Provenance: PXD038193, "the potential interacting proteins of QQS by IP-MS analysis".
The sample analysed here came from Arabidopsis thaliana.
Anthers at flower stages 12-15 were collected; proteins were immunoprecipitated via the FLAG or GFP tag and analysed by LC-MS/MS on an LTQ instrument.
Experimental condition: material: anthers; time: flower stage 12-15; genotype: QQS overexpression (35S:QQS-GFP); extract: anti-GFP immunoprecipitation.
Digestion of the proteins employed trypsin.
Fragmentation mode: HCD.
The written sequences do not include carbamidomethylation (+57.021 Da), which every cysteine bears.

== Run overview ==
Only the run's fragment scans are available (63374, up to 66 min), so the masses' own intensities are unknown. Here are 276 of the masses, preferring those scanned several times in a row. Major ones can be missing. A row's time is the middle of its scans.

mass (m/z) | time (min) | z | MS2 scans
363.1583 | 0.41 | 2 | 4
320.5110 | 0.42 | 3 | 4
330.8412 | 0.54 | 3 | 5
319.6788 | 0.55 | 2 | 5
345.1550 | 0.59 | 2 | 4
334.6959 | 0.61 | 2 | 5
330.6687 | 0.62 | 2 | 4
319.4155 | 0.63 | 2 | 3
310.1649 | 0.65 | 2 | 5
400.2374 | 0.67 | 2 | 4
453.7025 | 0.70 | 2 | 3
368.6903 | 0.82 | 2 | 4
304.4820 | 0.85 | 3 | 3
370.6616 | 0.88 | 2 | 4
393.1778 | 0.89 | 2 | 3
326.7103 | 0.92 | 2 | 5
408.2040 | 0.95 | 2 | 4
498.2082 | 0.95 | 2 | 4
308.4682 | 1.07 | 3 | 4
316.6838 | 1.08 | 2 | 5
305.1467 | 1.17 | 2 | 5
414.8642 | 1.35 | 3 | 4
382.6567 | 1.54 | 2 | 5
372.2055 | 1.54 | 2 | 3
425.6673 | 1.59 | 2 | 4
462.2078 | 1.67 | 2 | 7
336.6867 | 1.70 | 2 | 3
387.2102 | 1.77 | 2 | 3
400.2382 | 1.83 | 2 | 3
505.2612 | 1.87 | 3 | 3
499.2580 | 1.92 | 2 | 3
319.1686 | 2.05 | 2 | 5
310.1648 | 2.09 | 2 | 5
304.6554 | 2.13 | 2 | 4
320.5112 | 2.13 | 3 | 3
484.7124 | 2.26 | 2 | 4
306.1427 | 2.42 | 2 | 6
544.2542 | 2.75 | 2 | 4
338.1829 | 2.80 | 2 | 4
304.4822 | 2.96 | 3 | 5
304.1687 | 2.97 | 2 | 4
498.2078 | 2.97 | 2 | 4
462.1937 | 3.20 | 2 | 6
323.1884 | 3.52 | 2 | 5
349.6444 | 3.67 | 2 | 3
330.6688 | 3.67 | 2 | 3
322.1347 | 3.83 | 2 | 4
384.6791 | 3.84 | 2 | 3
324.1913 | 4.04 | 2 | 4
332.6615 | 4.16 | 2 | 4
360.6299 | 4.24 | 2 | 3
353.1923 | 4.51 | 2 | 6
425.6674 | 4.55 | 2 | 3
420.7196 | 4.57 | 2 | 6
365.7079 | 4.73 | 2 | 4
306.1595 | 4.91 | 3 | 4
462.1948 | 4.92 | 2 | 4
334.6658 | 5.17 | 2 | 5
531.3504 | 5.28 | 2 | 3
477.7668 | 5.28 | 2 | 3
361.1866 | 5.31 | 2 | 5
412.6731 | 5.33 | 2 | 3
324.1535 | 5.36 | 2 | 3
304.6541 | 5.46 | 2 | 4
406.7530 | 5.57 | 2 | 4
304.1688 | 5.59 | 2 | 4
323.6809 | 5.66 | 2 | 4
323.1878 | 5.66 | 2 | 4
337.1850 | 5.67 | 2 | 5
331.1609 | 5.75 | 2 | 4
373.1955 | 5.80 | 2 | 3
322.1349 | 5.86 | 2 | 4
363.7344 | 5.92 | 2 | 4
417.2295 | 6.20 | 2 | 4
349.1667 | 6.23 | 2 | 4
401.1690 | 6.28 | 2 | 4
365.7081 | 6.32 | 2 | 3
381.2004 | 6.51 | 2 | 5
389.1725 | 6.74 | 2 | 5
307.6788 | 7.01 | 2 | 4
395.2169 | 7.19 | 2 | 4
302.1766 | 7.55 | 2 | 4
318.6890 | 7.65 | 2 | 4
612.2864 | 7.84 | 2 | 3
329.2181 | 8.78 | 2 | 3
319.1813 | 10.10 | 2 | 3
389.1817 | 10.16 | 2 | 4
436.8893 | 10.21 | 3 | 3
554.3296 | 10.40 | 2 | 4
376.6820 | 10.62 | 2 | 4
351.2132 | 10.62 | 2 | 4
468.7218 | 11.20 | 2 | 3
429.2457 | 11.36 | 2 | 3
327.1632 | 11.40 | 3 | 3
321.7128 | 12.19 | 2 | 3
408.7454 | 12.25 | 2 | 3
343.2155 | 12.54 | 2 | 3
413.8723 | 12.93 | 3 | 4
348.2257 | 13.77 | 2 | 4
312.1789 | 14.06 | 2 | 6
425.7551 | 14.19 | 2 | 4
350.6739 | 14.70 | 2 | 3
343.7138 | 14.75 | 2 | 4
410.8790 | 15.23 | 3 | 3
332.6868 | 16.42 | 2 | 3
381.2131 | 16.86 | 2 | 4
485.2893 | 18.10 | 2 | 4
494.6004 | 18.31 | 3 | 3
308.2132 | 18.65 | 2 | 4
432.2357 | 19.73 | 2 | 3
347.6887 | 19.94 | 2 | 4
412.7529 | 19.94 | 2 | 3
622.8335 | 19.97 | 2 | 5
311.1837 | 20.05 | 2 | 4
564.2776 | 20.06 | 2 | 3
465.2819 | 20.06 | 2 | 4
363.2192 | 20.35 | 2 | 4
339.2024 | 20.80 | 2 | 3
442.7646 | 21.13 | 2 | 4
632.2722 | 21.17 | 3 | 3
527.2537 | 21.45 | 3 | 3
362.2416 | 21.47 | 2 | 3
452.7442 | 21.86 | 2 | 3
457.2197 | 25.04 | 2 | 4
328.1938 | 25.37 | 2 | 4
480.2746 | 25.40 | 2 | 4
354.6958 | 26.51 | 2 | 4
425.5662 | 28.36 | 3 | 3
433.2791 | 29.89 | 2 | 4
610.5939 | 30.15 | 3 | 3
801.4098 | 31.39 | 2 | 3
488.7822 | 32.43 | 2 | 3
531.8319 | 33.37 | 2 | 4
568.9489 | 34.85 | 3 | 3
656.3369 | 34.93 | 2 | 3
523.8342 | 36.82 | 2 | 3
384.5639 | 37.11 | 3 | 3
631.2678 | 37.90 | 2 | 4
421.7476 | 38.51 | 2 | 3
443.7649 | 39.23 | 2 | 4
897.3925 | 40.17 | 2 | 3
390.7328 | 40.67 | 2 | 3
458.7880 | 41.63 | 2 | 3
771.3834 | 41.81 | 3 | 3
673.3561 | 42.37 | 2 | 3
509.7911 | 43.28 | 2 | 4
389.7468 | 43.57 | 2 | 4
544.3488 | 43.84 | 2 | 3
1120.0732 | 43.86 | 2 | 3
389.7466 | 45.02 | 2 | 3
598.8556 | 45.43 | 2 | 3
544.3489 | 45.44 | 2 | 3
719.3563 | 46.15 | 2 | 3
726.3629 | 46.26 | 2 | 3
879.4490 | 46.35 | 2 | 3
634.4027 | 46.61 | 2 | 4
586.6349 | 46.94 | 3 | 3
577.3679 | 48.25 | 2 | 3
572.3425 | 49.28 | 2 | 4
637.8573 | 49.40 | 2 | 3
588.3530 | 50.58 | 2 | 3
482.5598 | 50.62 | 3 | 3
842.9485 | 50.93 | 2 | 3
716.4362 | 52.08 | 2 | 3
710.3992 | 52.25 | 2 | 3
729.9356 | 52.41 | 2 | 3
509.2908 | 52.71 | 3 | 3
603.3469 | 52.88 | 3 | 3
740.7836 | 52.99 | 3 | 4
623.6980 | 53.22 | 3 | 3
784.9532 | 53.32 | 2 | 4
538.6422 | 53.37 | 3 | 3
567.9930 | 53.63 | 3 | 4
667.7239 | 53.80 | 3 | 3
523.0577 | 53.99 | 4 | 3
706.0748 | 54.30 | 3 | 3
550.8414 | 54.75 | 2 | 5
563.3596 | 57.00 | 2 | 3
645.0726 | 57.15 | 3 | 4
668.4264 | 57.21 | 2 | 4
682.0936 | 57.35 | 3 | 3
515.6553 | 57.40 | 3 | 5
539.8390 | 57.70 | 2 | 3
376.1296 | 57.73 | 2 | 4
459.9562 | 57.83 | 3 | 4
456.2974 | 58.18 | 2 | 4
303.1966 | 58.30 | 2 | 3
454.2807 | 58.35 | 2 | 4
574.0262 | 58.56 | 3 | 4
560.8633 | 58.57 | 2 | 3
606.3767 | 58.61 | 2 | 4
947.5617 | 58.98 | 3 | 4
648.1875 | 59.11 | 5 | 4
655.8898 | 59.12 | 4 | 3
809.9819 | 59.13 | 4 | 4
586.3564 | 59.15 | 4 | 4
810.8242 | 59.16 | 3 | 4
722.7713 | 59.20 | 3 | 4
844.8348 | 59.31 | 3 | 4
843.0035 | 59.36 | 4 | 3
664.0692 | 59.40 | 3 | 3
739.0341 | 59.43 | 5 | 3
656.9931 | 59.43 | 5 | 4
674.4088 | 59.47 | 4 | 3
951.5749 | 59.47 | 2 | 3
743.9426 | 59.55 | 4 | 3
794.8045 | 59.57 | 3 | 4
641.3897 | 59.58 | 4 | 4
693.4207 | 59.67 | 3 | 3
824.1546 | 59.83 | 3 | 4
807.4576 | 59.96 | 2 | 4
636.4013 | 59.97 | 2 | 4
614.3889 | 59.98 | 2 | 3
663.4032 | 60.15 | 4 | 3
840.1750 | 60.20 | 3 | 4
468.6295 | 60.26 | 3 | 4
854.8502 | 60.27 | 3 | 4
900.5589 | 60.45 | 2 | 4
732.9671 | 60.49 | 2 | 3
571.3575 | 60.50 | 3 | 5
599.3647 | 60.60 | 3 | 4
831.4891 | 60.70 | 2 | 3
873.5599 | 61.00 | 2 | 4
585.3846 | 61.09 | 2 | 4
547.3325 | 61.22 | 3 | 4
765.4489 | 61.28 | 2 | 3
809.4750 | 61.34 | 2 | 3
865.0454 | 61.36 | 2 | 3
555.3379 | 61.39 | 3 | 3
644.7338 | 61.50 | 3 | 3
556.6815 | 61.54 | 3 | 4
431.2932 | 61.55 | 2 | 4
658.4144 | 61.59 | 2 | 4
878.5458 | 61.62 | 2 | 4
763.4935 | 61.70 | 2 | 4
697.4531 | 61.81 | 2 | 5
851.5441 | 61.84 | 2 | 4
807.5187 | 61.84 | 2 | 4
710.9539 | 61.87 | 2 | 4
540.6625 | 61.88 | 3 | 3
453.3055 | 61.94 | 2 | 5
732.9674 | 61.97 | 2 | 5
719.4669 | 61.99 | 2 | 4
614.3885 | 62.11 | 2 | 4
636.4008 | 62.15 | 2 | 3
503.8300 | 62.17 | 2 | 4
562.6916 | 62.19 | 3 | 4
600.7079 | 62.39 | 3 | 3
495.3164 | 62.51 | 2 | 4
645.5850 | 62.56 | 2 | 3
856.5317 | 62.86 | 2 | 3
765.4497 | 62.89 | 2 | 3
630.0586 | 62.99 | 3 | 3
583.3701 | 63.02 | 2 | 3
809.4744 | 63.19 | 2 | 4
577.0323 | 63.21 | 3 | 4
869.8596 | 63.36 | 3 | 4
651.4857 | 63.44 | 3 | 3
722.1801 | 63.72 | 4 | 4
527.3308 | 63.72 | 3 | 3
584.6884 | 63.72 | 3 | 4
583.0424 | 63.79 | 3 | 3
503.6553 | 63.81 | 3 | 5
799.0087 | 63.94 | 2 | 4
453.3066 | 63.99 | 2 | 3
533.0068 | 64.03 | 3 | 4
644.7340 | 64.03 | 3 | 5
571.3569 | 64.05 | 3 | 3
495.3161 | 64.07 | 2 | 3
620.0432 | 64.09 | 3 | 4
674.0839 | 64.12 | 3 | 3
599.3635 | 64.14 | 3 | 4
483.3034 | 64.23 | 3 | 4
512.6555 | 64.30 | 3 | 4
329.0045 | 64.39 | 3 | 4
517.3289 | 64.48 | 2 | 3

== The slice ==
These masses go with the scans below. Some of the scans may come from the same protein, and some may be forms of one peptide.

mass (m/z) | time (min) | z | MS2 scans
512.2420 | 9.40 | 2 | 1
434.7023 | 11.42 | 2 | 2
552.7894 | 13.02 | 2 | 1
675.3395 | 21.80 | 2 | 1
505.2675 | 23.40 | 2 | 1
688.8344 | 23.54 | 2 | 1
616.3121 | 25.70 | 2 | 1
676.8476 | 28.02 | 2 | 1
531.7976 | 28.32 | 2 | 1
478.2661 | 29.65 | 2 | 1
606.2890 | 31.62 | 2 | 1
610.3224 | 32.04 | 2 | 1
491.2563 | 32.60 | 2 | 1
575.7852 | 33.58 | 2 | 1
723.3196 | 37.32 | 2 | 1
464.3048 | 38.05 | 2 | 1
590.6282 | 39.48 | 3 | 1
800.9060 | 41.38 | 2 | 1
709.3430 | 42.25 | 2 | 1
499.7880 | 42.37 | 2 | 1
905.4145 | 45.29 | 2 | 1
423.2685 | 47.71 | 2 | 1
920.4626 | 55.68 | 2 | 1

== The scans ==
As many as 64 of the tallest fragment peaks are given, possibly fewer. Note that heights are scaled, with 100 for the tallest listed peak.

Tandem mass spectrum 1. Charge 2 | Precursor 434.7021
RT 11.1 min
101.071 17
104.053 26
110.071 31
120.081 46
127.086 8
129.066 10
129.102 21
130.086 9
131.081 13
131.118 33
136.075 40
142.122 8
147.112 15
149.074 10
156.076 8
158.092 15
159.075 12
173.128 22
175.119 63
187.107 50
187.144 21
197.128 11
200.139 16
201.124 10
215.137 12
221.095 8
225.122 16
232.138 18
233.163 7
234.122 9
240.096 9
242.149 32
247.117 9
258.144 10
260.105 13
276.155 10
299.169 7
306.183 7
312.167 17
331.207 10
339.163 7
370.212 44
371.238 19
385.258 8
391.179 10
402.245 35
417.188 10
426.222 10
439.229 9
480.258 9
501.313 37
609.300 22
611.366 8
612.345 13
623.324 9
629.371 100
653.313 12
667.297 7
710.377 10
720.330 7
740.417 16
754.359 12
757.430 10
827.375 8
Hits:
  MQEFTGR, fairly confident, 95%
From: Probable phosphoglucomutase, cytoplasmic 2 (At1g70730, Q9SGC1)
Labelled peaks: 175.12: y1; 232.14: y2; 480.26: y4; 609.30: y5; 260.11: b2; 158.09: y1-NH3; 720.33: y6-NH3; 101.07: Q immonium; 104.05: M immonium; 120.08: F immonium

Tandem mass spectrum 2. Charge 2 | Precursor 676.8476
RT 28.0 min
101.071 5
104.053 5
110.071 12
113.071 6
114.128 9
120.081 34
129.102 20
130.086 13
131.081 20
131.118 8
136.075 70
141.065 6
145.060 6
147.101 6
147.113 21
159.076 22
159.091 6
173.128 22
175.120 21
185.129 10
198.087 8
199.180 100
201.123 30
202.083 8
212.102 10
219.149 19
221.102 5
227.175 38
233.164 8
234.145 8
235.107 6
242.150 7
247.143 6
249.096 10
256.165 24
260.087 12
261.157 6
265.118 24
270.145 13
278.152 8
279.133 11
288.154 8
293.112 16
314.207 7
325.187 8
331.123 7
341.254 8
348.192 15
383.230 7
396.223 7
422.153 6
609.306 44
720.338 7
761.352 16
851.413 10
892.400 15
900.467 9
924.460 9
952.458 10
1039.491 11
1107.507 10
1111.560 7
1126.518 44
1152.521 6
Hits:
  LLSSTNQPSFMK, confident, 99%
From: ATP-dependent 6-phosphofructokinase 1 (PFK1, Q9M0F9)
Labelled peaks: 147.11: y1; 278.15: y2; 609.31: y5; 851.41: y7; 952.46: y8; 1039.49: y9; 1126.52: y10; 227.18: b2; 314.21: b3; 129.10: y1-H2O; 130.09: y1-NH3; 720.34: y6-NH3; 383.23: b4-H2O; 199.18: a2; 270.15: internal LSS-H2O; 288.15: internal LSS; 101.07: Q immonium; 104.05: M immonium; 120.08: F immonium

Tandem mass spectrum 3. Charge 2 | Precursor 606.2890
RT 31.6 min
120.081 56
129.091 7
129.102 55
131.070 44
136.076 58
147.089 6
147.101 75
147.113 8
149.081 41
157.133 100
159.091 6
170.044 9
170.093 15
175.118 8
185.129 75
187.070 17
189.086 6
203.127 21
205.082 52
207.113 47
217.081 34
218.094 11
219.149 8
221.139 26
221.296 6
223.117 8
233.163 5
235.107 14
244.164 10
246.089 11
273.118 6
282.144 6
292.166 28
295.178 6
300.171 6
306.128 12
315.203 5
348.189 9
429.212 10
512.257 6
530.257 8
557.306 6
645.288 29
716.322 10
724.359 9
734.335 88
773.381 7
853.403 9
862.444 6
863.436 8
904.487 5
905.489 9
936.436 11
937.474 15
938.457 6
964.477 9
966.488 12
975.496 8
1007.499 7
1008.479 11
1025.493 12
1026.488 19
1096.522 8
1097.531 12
Hits:
  NMLEYTGIDR, fairly confident, 90%
From: Metal ion-binding protein (At3g62010, F4IX22)
Labelled peaks: 175.12: y1; 724.36: y6; 853.40: y7; 966.49: y8; 1097.53: y9; 246.09: b2; 273.12: y2-NH3; 218.09: a2; 136.08: Y immonium

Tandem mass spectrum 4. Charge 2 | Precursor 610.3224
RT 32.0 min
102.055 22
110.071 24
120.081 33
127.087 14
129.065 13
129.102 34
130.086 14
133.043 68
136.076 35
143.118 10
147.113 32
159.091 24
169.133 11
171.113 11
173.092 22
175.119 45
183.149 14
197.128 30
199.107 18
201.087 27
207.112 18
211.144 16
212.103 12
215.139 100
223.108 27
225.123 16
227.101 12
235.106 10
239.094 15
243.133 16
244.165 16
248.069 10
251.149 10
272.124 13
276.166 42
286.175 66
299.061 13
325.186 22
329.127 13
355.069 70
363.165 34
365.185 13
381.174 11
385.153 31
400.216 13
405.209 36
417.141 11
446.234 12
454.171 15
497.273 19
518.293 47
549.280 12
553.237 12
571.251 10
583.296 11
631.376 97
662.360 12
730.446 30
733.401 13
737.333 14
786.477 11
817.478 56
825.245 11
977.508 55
Hits:
  EICSVLIETR, confident, 99%
From: Cytochrome P450 86A2 (CYP86A2, O23066) (or a close relative)
Labelled peaks: 175.12: y1; 276.17: y2; 405.21: y3; 518.29: y4; 631.38: y5; 730.45: y6; 817.48: y7; 977.51: y8; 243.13: b2; 225.12: b2-H2O; 385.15: b3-H2O; 571.25: b5-H2O; 102.06: a1; 215.14: a2; 133.04: C(cam) immonium

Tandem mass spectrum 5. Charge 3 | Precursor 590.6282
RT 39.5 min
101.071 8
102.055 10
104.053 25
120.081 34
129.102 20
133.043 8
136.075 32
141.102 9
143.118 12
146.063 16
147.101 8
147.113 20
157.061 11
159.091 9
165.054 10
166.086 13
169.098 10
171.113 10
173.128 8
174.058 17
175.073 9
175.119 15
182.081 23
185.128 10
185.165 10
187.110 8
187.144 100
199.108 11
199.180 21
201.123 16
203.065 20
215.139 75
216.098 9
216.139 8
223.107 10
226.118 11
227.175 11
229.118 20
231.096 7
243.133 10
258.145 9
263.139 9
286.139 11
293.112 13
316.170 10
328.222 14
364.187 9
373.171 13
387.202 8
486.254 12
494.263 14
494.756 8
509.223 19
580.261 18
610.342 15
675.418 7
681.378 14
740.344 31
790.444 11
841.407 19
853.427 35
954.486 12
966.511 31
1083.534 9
Hits:
  SDVDGIVELCAGAGHLR as its M+1 isotope, fairly confident, 90%
From: Metal ion-binding protein (At3g62010, F4IX22)
Labelled peaks: 175.12: y1; 610.34: y6; 681.38: y7; 841.41: y8; 954.49: y9; 1083.53: y10; 203.07: b2; 175.07: a2; 102.06: E immonium; 133.04: C(cam) immonium

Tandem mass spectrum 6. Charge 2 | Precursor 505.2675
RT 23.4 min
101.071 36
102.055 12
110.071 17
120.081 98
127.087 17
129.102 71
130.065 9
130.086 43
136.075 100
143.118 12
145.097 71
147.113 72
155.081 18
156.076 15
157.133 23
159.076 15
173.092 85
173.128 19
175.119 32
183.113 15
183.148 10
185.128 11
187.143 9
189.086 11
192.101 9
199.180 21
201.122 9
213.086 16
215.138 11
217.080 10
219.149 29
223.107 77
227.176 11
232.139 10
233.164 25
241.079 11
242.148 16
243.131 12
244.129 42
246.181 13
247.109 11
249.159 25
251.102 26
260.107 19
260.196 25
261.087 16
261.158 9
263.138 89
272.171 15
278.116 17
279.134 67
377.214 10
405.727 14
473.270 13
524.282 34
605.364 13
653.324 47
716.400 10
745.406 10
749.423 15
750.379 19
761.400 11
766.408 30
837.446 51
Hits:
  TAALEFTTR, confident, 99%
From: Cytochrome P450 86A2 (CYP86A2, O23066) (or a close relative)
Labelled peaks: 175.12: y1; 377.21: y3; 524.28: y4; 653.32: y5; 766.41: y6; 837.45: y7; 173.09: b2; 244.13: b3; 155.08: b2-H2O; 145.10: a2; 102.06: E immonium; 120.08: F immonium

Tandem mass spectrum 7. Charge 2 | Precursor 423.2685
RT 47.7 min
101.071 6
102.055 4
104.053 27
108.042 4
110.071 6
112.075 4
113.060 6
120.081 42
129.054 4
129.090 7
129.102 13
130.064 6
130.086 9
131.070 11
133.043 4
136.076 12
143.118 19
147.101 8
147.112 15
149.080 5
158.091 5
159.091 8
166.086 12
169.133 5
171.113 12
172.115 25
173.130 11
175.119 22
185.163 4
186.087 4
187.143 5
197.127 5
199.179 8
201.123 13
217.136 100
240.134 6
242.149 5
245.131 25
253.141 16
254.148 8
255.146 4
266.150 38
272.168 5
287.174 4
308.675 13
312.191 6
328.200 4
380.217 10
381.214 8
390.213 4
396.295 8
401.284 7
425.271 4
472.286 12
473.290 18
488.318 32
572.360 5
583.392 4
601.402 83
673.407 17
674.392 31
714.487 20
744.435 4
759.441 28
Hits:
  MLLSLLR, fairly confident, 95%
From: Protein transport protein SEC16A homolog (MAG5, Q9FGK9) (or a close relative)
Labelled peaks: 175.12: y1; 401.28: y3; 488.32: y4; 601.40: y5; 714.49: y6; 245.13: b2; 158.09: y1-NH3; 583.39: y5-H2O; 217.14: a2; 104.05: M immonium

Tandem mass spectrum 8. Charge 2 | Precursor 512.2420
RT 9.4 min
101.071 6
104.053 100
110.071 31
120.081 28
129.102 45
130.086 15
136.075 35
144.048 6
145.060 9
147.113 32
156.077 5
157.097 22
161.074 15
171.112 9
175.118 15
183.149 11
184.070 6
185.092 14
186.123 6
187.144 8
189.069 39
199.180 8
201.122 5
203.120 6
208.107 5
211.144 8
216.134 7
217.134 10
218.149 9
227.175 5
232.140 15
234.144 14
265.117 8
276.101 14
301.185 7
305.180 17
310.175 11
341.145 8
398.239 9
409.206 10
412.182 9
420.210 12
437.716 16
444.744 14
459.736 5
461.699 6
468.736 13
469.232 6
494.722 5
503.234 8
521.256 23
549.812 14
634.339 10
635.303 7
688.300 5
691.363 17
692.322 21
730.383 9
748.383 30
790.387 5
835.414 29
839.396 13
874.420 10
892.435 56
Hits:
  SPFGSDASQK, fairly confident, 90%
From: Protein transport protein SEC16A homolog (MAG5, Q9FGK9)
Labelled peaks: 147.11: y1; 635.30: y6; 692.32: y7; 839.40: y8; 185.09: b2; 129.10: y1-H2O; 130.09: y1-NH3; 157.10: a2; 503.23: parent-H2O++; 101.07: Q immonium; 120.08: F immonium

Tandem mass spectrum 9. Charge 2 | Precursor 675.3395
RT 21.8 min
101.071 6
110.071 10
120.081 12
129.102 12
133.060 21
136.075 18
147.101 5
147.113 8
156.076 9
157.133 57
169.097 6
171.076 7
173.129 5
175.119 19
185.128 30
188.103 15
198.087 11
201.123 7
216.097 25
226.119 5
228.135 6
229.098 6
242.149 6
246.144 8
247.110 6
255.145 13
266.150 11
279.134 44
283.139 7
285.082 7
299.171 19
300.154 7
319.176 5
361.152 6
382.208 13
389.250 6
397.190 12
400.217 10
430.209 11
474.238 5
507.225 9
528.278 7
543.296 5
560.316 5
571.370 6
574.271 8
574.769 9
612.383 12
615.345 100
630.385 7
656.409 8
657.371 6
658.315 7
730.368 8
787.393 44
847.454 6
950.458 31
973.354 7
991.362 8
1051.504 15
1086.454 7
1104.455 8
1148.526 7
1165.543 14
Hits:
  AINTYGDPETIR, confident, 99%
From: Pre-mRNA-processing factor 39-1 (PRP39-1, Q93ZR3)
Labelled peaks: 175.12: y1; 389.25: y3; 615.35: y5; 730.37: y6; 787.39: y7; 950.46: y8; 1051.50: y9; 1165.54: y10; 185.13: b2; 299.17: b3; 400.22: b4; 1148.53: y10-NH3; 574.27: y10-H2O++; 574.77: y10-NH3++; 382.21: b4-H2O; 157.13: a2; 188.10: internal NT-CO; 198.09: internal NT-H2O; 216.10: internal NT; 228.14: internal IN; 136.08: Y immonium

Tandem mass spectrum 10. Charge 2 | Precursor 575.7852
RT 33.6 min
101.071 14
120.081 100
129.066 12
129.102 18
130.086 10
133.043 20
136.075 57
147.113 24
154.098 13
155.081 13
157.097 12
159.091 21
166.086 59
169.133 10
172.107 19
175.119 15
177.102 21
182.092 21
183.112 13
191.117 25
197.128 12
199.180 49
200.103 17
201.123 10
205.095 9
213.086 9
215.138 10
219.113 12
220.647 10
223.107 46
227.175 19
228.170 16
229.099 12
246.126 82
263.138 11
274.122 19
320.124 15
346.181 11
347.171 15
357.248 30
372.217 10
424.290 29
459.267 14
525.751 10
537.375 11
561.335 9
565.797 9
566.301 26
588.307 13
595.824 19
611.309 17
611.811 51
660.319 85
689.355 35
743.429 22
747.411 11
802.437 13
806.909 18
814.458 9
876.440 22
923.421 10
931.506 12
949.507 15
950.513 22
Hits:
  CLEADGFPIK as its M+1 isotope, leaning, 70%
  anything else, doubtful, 30%
From: Metal ion-binding protein (At3g62010, F4IX22), if the peptide is right
Labelled peaks: 147.11: y1; 357.25: y3; 561.34: y5; 747.41: y7; 876.44: y8; 274.12: b2; 129.10: y1-H2O; 130.09: y1-NH3; 133.04: a1; 246.13: a2; 320.12: internal DGF; 120.08: F immonium

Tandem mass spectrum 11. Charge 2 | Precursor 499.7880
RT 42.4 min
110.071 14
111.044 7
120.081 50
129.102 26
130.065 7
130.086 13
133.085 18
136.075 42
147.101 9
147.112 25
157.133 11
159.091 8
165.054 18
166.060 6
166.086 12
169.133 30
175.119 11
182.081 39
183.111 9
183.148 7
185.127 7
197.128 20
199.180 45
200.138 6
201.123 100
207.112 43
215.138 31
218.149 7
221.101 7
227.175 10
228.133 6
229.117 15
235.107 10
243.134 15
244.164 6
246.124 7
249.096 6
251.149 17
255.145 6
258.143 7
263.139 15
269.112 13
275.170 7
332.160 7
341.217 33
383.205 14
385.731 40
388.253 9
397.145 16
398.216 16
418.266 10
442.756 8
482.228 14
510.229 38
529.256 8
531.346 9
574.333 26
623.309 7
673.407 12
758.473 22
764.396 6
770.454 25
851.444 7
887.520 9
Hits:
  DLPVWLQK, confident, 99%
From: Probable pre-mRNA-splicing factor ATP-dependent RNA helicase DEAH3 (At2g47250, O22899)
Labelled peaks: 147.11: y1; 275.17: y2; 388.25: y3; 574.33: y4; 673.41: y5; 770.45: y6; 385.73: y6++; 229.12: b2; 129.10: y1-H2O; 130.09: y1-NH3; 258.14: y2-NH3; 201.12: a2; 383.21: internal PVW; 159.09: W immonium

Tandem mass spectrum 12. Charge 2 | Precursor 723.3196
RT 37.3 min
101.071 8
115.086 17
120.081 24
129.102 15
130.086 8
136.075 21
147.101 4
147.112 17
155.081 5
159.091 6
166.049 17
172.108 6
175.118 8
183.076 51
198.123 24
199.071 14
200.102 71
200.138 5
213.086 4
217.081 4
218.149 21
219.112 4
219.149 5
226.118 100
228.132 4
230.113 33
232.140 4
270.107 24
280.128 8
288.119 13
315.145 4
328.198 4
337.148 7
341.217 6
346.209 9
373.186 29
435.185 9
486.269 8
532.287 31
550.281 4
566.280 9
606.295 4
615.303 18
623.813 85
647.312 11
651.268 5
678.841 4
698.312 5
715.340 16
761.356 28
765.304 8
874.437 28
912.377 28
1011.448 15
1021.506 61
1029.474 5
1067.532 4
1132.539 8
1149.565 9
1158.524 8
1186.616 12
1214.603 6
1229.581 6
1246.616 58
Hits:
  DTAFVFNCQMGR, fairly confident, 90%
From: Metal ion-binding protein (At3g62010, F4IX22)
Labelled peaks: 175.12: y1; 232.14: y2; 651.27: y5; 765.30: y6; 912.38: y7; 1011.45: y8; 1158.52: y9; 217.08: b2; 288.12: b3; 435.19: b4; 199.07: b2-H2O; 270.11: b3-H2O; 101.07: Q immonium; 120.08: F immonium
Looks chimeric with: AQPQFLNDWQAK/2 at m/z 723.36, with 147.11: y1; 200.10: b2; 218.15: y2; 346.21: y3; 532.29: y4; 647.31: y5; 761.36: y6; 874.44: y7; 1021.51: y8; 1149.57: y9; 1246.62: y10

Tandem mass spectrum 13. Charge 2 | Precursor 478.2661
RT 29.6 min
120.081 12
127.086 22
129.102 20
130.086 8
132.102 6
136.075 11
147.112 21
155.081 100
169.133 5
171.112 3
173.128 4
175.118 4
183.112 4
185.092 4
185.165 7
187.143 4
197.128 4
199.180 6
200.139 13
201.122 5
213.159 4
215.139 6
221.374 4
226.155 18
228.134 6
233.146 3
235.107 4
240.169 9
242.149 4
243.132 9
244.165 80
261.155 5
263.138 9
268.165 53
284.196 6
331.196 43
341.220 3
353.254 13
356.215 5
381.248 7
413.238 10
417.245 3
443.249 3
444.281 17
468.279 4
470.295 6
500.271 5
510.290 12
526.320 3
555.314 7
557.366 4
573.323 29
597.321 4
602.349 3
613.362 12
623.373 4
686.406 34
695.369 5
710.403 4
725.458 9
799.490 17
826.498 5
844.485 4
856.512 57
Hits:
  LFSAYLNK, tentative, 55%
  anything else, tentative, 45%
From: Aspartokinase 2, chloroplastic (AK2, O23653), if the peptide is right
Labelled peaks: 147.11: y1; 261.16: b2; 695.37: b6; 129.10: y1-H2O; 130.09: y1-NH3; 120.08: F immonium; 136.08: Y immonium

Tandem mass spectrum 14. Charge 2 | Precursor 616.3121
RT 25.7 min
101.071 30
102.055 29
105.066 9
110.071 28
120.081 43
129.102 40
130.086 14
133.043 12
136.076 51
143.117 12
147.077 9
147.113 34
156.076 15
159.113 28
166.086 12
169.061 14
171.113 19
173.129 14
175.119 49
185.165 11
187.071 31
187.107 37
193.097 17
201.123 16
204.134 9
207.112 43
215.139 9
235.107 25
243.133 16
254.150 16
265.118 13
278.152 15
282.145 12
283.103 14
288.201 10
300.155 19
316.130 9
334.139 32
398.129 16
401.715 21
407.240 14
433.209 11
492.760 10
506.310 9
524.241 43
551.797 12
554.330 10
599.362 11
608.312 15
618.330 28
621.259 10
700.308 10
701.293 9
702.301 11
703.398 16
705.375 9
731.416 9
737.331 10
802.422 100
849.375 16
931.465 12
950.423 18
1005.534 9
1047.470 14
Hits:
  EGLEPSQAMIR as its M+1 isotope, confident, 99%
From: Dynamin-related protein 3B (DRP3B, Q8LFT2)
Labelled peaks: 175.12: y1; 288.20: y2; 705.38: y6; 802.42: y7; 401.72: y7++; 931.47: y8; 187.07: b2; 300.16: b3; 169.06: b2-H2O; 282.15: b3-H2O; 102.06: a1; 101.07: Q immonium

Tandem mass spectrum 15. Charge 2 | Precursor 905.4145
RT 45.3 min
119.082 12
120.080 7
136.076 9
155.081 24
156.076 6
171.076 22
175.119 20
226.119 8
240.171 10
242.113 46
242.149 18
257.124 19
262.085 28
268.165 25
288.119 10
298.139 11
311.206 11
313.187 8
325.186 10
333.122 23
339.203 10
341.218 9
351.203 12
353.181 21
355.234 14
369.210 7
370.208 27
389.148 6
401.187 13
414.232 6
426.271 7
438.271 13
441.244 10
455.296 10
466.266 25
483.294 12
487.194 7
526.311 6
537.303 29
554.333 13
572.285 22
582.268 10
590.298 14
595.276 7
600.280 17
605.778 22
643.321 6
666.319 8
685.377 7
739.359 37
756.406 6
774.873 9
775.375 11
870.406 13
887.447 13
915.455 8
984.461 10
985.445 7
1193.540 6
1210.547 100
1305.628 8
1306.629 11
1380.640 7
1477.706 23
Hits:
  TCAPGLPENGFASAFDR, confident, 99%
From: Cytochrome P450 86A2 (CYP86A2, O23066) (or a close relative)
Labelled peaks: 175.12: y1; 595.28: y5; 666.32: y6; 870.41: y8; 984.46: y9; 1210.55: y11; 605.78: y11++; 1380.64: y13; 1477.71: y14; 739.36: y14++; 774.87: y15++; 262.09: b2; 333.12: b3; 487.19: b5; 600.28: b6; 1305.63: y12-H2O; 582.27: b6-H2O; 572.29: a6; 226.12: internal APG; 268.17: internal PGL; 339.20: internal APGL; 120.08: F immonium; 775.38: y15++ isotope; 1306.63: y12-H2O isotope

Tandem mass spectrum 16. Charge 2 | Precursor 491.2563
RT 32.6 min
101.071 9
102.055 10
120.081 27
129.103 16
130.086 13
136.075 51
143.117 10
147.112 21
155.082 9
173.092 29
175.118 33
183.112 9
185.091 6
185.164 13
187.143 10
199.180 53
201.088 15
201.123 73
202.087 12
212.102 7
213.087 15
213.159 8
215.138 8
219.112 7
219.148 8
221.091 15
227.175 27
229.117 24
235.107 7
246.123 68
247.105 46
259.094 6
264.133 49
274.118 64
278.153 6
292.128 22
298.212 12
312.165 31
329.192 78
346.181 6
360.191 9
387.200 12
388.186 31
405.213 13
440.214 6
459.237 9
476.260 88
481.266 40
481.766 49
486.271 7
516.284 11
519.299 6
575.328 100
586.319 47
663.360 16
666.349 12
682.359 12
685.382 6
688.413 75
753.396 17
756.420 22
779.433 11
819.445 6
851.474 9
Hits:
  DLAYLQMK, fairly confident, 90%
From: Cytochrome P450 86A2 (CYP86A2, O23066) (or a close relative)
Labelled peaks: 147.11: y1; 278.15: y2; 519.30: y4; 682.36: y5; 753.40: y6; 229.12: b2; 129.10: y1-H2O; 130.09: y1-NH3; 201.12: a2; 101.07: Q immonium; 136.08: Y immonium
Looks chimeric with: QYIVFPGR/2 at m/z 490.27, with 175.12: y1; 292.13: b2; 329.19: y3; 405.21: b3; 476.26: y4; 575.33: y5; 688.41: y6; 851.47: y7

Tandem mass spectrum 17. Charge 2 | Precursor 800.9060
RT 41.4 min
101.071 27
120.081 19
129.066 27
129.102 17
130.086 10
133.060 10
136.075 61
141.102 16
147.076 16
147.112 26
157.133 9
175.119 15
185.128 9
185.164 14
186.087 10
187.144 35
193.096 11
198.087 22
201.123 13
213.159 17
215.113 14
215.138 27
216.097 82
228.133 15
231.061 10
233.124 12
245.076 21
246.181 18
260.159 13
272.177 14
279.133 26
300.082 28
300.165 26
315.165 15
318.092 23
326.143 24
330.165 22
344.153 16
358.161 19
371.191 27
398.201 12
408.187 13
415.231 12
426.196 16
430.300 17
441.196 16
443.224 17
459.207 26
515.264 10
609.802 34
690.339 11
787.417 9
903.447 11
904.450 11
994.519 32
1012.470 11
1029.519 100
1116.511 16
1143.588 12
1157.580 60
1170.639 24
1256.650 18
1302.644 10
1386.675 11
Hits:
  TLDELPLEAESVER, fairly confident, 90%
From: Dynamin-related protein 3B (DRP3B, Q8LFT2)
Labelled peaks: 175.12: y1; 690.34: y6; 1029.52: y9; 515.26: y9++; 1386.68: y12; 215.14: b2; 330.17: b3; 459.21: b4; 441.20: b4-H2O; 187.14: a2; 358.16: internal LDE
Looks chimeric with: GASQVYSNTFDAIVK/2 at m/z 800.40, with 129.07: b2; 147.11: y1; 216.10: b3; 246.18: y2; 344.15: b4; 430.30: y4; 443.22: b5; 994.52: y9; 1157.58: y10; 1256.65: y11

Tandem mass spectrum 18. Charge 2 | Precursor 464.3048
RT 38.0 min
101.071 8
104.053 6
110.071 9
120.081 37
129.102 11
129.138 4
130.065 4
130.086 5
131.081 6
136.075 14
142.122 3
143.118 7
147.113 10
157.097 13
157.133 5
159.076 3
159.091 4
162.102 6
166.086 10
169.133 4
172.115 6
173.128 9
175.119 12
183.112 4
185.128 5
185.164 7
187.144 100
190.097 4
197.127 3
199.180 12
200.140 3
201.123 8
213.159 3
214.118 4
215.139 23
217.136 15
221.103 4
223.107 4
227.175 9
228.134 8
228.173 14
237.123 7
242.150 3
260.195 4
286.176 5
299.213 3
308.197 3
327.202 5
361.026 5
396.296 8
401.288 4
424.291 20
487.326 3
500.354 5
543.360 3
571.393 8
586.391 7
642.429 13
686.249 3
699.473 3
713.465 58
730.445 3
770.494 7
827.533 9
Hits:
  TIAAAVLLR, confident, 99%
From: Cytochrome P450 86A2 (CYP86A2, O23066) (or a close relative)
Labelled peaks: 175.12: y1; 401.29: y3; 500.35: y4; 571.39: y5; 642.43: y6; 713.47: y7; 215.14: b2; 286.18: b3; 197.13: b2-H2O; 187.14: a2; 214.12: internal AAA; 242.15: internal AAV; 327.20: internal IAAA

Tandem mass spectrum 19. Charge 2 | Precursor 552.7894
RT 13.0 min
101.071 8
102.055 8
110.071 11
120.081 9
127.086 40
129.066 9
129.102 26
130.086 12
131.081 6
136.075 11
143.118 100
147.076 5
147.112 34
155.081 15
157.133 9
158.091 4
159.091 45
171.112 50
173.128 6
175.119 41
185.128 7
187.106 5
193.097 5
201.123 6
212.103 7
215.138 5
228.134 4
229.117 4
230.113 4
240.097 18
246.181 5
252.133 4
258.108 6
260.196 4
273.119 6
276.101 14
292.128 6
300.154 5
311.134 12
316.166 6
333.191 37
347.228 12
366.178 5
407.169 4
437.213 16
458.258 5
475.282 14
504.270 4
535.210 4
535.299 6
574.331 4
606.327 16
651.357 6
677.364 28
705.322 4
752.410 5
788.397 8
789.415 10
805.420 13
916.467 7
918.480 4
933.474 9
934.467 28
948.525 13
Hits:
  AVEQAMQTVK, confident, 99%
From: Dynamin-related protein 3B (DRP3B, Q8LFT2)
Labelled peaks: 147.11: y1; 246.18: y2; 347.23: y3; 475.28: y4; 606.33: y5; 677.36: y6; 805.42: y7; 934.47: y8; 171.11: b2; 300.15: b3; 129.10: y1-H2O; 130.09: y1-NH3; 458.26: y4-NH3; 788.40: y7-NH3; 143.12: a2; 173.13: internal TV-CO; 201.12: internal TV; 212.10: internal QT-H2O; 229.12: internal VE; 230.11: internal QT; 240.10: internal EQ-H2O; 258.11: internal EQ; 101.07: Q immonium; 102.06: E immonium

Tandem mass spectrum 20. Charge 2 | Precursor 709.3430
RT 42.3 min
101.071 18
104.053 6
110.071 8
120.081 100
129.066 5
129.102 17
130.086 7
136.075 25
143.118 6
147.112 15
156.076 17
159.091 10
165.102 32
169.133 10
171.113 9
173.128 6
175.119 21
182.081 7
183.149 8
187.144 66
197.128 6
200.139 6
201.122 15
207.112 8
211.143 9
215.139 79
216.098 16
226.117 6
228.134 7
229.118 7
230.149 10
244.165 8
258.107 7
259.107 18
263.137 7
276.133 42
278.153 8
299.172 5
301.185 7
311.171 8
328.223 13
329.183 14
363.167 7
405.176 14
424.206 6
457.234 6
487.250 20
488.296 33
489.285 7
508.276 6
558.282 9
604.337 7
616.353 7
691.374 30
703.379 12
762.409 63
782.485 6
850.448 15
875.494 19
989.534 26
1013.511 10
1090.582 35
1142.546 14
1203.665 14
Hits:
  FQEYFSGAPLMK, confident, 99%
From: Probable pre-mRNA-splicing factor ATP-dependent RNA helicase DEAH3 (At2g47250, O22899)
Labelled peaks: 147.11: y1; 278.15: y2; 616.35: y6; 703.38: y7; 850.45: y8; 1013.51: y9; 1142.55: y10; 276.13: b2; 405.18: b3; 129.10: y1-H2O; 130.09: y1-NH3; 259.11: b2-NH3; 216.10: internal SGA; 226.12: internal GAP; 363.17: internal FSGA; 101.07: Q immonium; 104.05: M immonium; 120.08: F immonium; 136.08: Y immonium
Looks chimeric with: TLLTNLASNTTIR/2 at m/z 709.41, with 175.12: y1; 215.14: b2; 328.22: b3; 604.34: y5; 691.37: y6; 762.41: y7; 875.49: y8; 989.53: y9; 1090.58: y10; 1203.67: y11

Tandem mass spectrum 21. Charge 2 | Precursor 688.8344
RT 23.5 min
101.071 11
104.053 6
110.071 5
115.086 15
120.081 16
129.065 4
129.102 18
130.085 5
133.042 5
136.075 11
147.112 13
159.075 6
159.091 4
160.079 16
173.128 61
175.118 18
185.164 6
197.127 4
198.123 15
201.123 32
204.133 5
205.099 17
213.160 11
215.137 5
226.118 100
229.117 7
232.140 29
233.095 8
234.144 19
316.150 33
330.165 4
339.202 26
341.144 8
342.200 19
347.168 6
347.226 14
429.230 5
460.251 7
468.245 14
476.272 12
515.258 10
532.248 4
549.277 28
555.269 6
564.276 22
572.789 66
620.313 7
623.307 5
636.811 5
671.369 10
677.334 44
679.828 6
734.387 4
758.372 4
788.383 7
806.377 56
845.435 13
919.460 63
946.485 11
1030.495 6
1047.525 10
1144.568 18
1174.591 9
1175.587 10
Hits:
  MTPQIEGAPNYR, confident, 99%
From: Metal ion-binding protein (At3g62010, F4IX22)
Labelled peaks: 175.12: y1; 549.28: y4; 620.31: y5; 677.33: y6; 806.38: y7; 919.46: y8; 1047.53: y9; 1144.57: y10; 572.79: y10++; 623.31: y11++; 233.10: b2; 532.25: y4-NH3; 1030.50: y9-NH3; 515.26: y9-H2O++; 564.28: y10-NH3++; 205.10: a2; 679.83: parent-H2O++; 226.12: internal GAP; 339.20: internal PQI; 468.25: internal PQIE; 101.07: Q immonium; 104.05: M immonium; 136.08: Y immonium
Looks chimeric with: TVDLTGTPDQISK/2 at m/z 687.86, with 147.11: y1; 201.12: b2; 234.14: y2; 316.15: b3; 347.23: y3; 429.23: b4; 845.44: y8; 946.49: y9; 1174.59: y11

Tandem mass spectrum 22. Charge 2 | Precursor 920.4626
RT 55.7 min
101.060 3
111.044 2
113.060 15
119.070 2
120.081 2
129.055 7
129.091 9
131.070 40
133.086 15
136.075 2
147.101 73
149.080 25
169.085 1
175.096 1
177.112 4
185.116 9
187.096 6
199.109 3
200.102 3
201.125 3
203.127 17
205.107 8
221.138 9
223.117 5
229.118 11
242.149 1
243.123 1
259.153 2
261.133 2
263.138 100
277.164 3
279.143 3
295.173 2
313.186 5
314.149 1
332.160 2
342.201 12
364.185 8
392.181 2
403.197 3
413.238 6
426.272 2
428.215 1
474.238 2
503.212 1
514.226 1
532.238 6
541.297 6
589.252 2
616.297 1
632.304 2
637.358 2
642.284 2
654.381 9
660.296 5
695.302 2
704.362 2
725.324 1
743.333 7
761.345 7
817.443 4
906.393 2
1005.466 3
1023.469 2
Hits:
  DLLAQLYPSFAEGATPF, confident, 99%
From: Photosystem I P700 chlorophyll a apoprotein A1 (psaA, P56766)
Labelled peaks: 263.14: y2; 364.19: y3; 1023.47: y10; 229.12: b2; 342.20: b3; 413.24: b4; 541.30: b5; 654.38: b6; 817.44: b7; 474.24: y5-H2O; 1005.47: y10-H2O; 637.36: b6-NH3; 201.13: a2; 313.19: internal LAQ; 314.15: internal PSF-H2O; 332.16: internal PSF; 403.20: internal PSFA; 426.27: internal LLAQ; 532.24: internal PSFAE; 120.08: F immonium; 136.08: Y immonium

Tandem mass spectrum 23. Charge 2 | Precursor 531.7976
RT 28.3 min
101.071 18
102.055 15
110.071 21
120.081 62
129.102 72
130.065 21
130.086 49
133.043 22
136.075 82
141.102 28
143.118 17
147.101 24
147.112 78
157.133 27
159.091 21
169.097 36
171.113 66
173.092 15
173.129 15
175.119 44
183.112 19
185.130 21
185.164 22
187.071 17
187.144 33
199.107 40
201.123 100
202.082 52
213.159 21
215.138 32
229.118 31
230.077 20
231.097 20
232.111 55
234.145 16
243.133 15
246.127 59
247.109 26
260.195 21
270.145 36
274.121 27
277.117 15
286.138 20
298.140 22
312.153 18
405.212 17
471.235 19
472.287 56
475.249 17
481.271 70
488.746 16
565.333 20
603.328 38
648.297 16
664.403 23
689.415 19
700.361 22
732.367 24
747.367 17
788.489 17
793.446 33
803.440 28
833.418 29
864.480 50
Hits:
  TPAEVYAALK, confident, 99%
From: Metal ion-binding protein (At3g62010, F4IX22)
Labelled peaks: 147.11: y1; 260.20: y2; 565.33: y5; 664.40: y6; 793.45: y7; 864.48: y8; 481.27: y9++; 199.11: b2; 270.15: b3; 129.10: y1-H2O; 130.09: y1-NH3; 171.11: a2; 298.14: internal PAE; 405.21: internal VYAA; 102.06: E immonium; 136.08: Y immonium

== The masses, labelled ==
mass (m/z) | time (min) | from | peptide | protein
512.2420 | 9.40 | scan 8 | SPFGSDASQK | MAG5
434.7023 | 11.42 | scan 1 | MQEFTGR | At1g70730
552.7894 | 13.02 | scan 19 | AVEQAMQTVK | DRP3B
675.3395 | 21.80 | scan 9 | AINTYGDPETIR | PRP39-1
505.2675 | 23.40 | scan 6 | TAALEFTTR | CYP86A2 (or a close relative)
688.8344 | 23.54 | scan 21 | MTPQIEGAPNYR | Metal ion-binding protein (F4IX22)
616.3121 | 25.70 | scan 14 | EGLEPSQAMIR as its M+1 isotope | DRP3B
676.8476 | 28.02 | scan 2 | LLSSTNQPSFMK | PFK1
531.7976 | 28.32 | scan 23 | TPAEVYAALK | Metal ion-binding protein (F4IX22)
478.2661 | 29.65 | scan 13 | LFSAYLNK (uncertain) | AK2, if the peptide is right
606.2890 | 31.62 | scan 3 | NMLEYTGIDR | Metal ion-binding protein (F4IX22)
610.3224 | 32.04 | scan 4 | EICSVLIETR | CYP86A2 (or a close relative)
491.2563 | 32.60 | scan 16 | DLAYLQMK | CYP86A2 (or a close relative)
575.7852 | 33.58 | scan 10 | CLEADGFPIK as its M+1 isotope (uncertain) | Metal ion-binding protein (F4IX22), if the peptide is right
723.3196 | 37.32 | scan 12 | DTAFVFNCQMGR | Metal ion-binding protein (F4IX22)
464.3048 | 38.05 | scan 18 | TIAAAVLLR | CYP86A2 (or a close relative)
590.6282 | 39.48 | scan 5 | SDVDGIVELCAGAGHLR as its M+1 isotope | Metal ion-binding protein (F4IX22)
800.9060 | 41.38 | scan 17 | TLDELPLEAESVER | DRP3B
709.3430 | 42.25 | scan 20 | FQEYFSGAPLMK | At2g47250
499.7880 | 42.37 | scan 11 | DLPVWLQK | At2g47250
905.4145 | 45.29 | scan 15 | TCAPGLPENGFASAFDR | CYP86A2 (or a close relative)
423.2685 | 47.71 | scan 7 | MLLSLLR | MAG5 (or a close relative)
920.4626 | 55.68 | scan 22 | DLLAQLYPSFAEGATPF | psaA

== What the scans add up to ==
- Scans 3, 5, 12, 21 and 23: 5 peptides of Metal ion-binding protein (At3g62010, F4IX22). These scans cover residues 38-49, 534-543, 639-650, 1038-1047 and 1162-1178 of its 1254 residues. Scan 10 may belong here too.
- Scans 4, 6, 15, 16 and 18: 5 peptides of Cytochrome P450 86A2 (CYP86A2, O23066). These scans cover residues 133-141, 198-214, 336-345 and 463-479 of its 553 residues. Each could also come from a close relative.
- Scans 7 and 8: 2 peptides of Protein transport protein SEC16A homolog (MAG5, Q9FGK9). These scans cover residues 632-638 and 649-658 of its 1350 residues. 1 of the peptides could also come from a close relative.
- Scans 11 and 20: 2 peptides of Probable pre-mRNA-splicing factor ATP-dependent RNA helicase DEAH3 (At2g47250, O22899). These scans cover residues 64-71 and 231-242 of its 729 residues.
- Scans 14, 17 and 19: 3 peptides of Dynamin-related protein 3B (DRP3B, Q8LFT2). These scans cover residues 487-497, 520-529 and 736-749 of its 780 residues.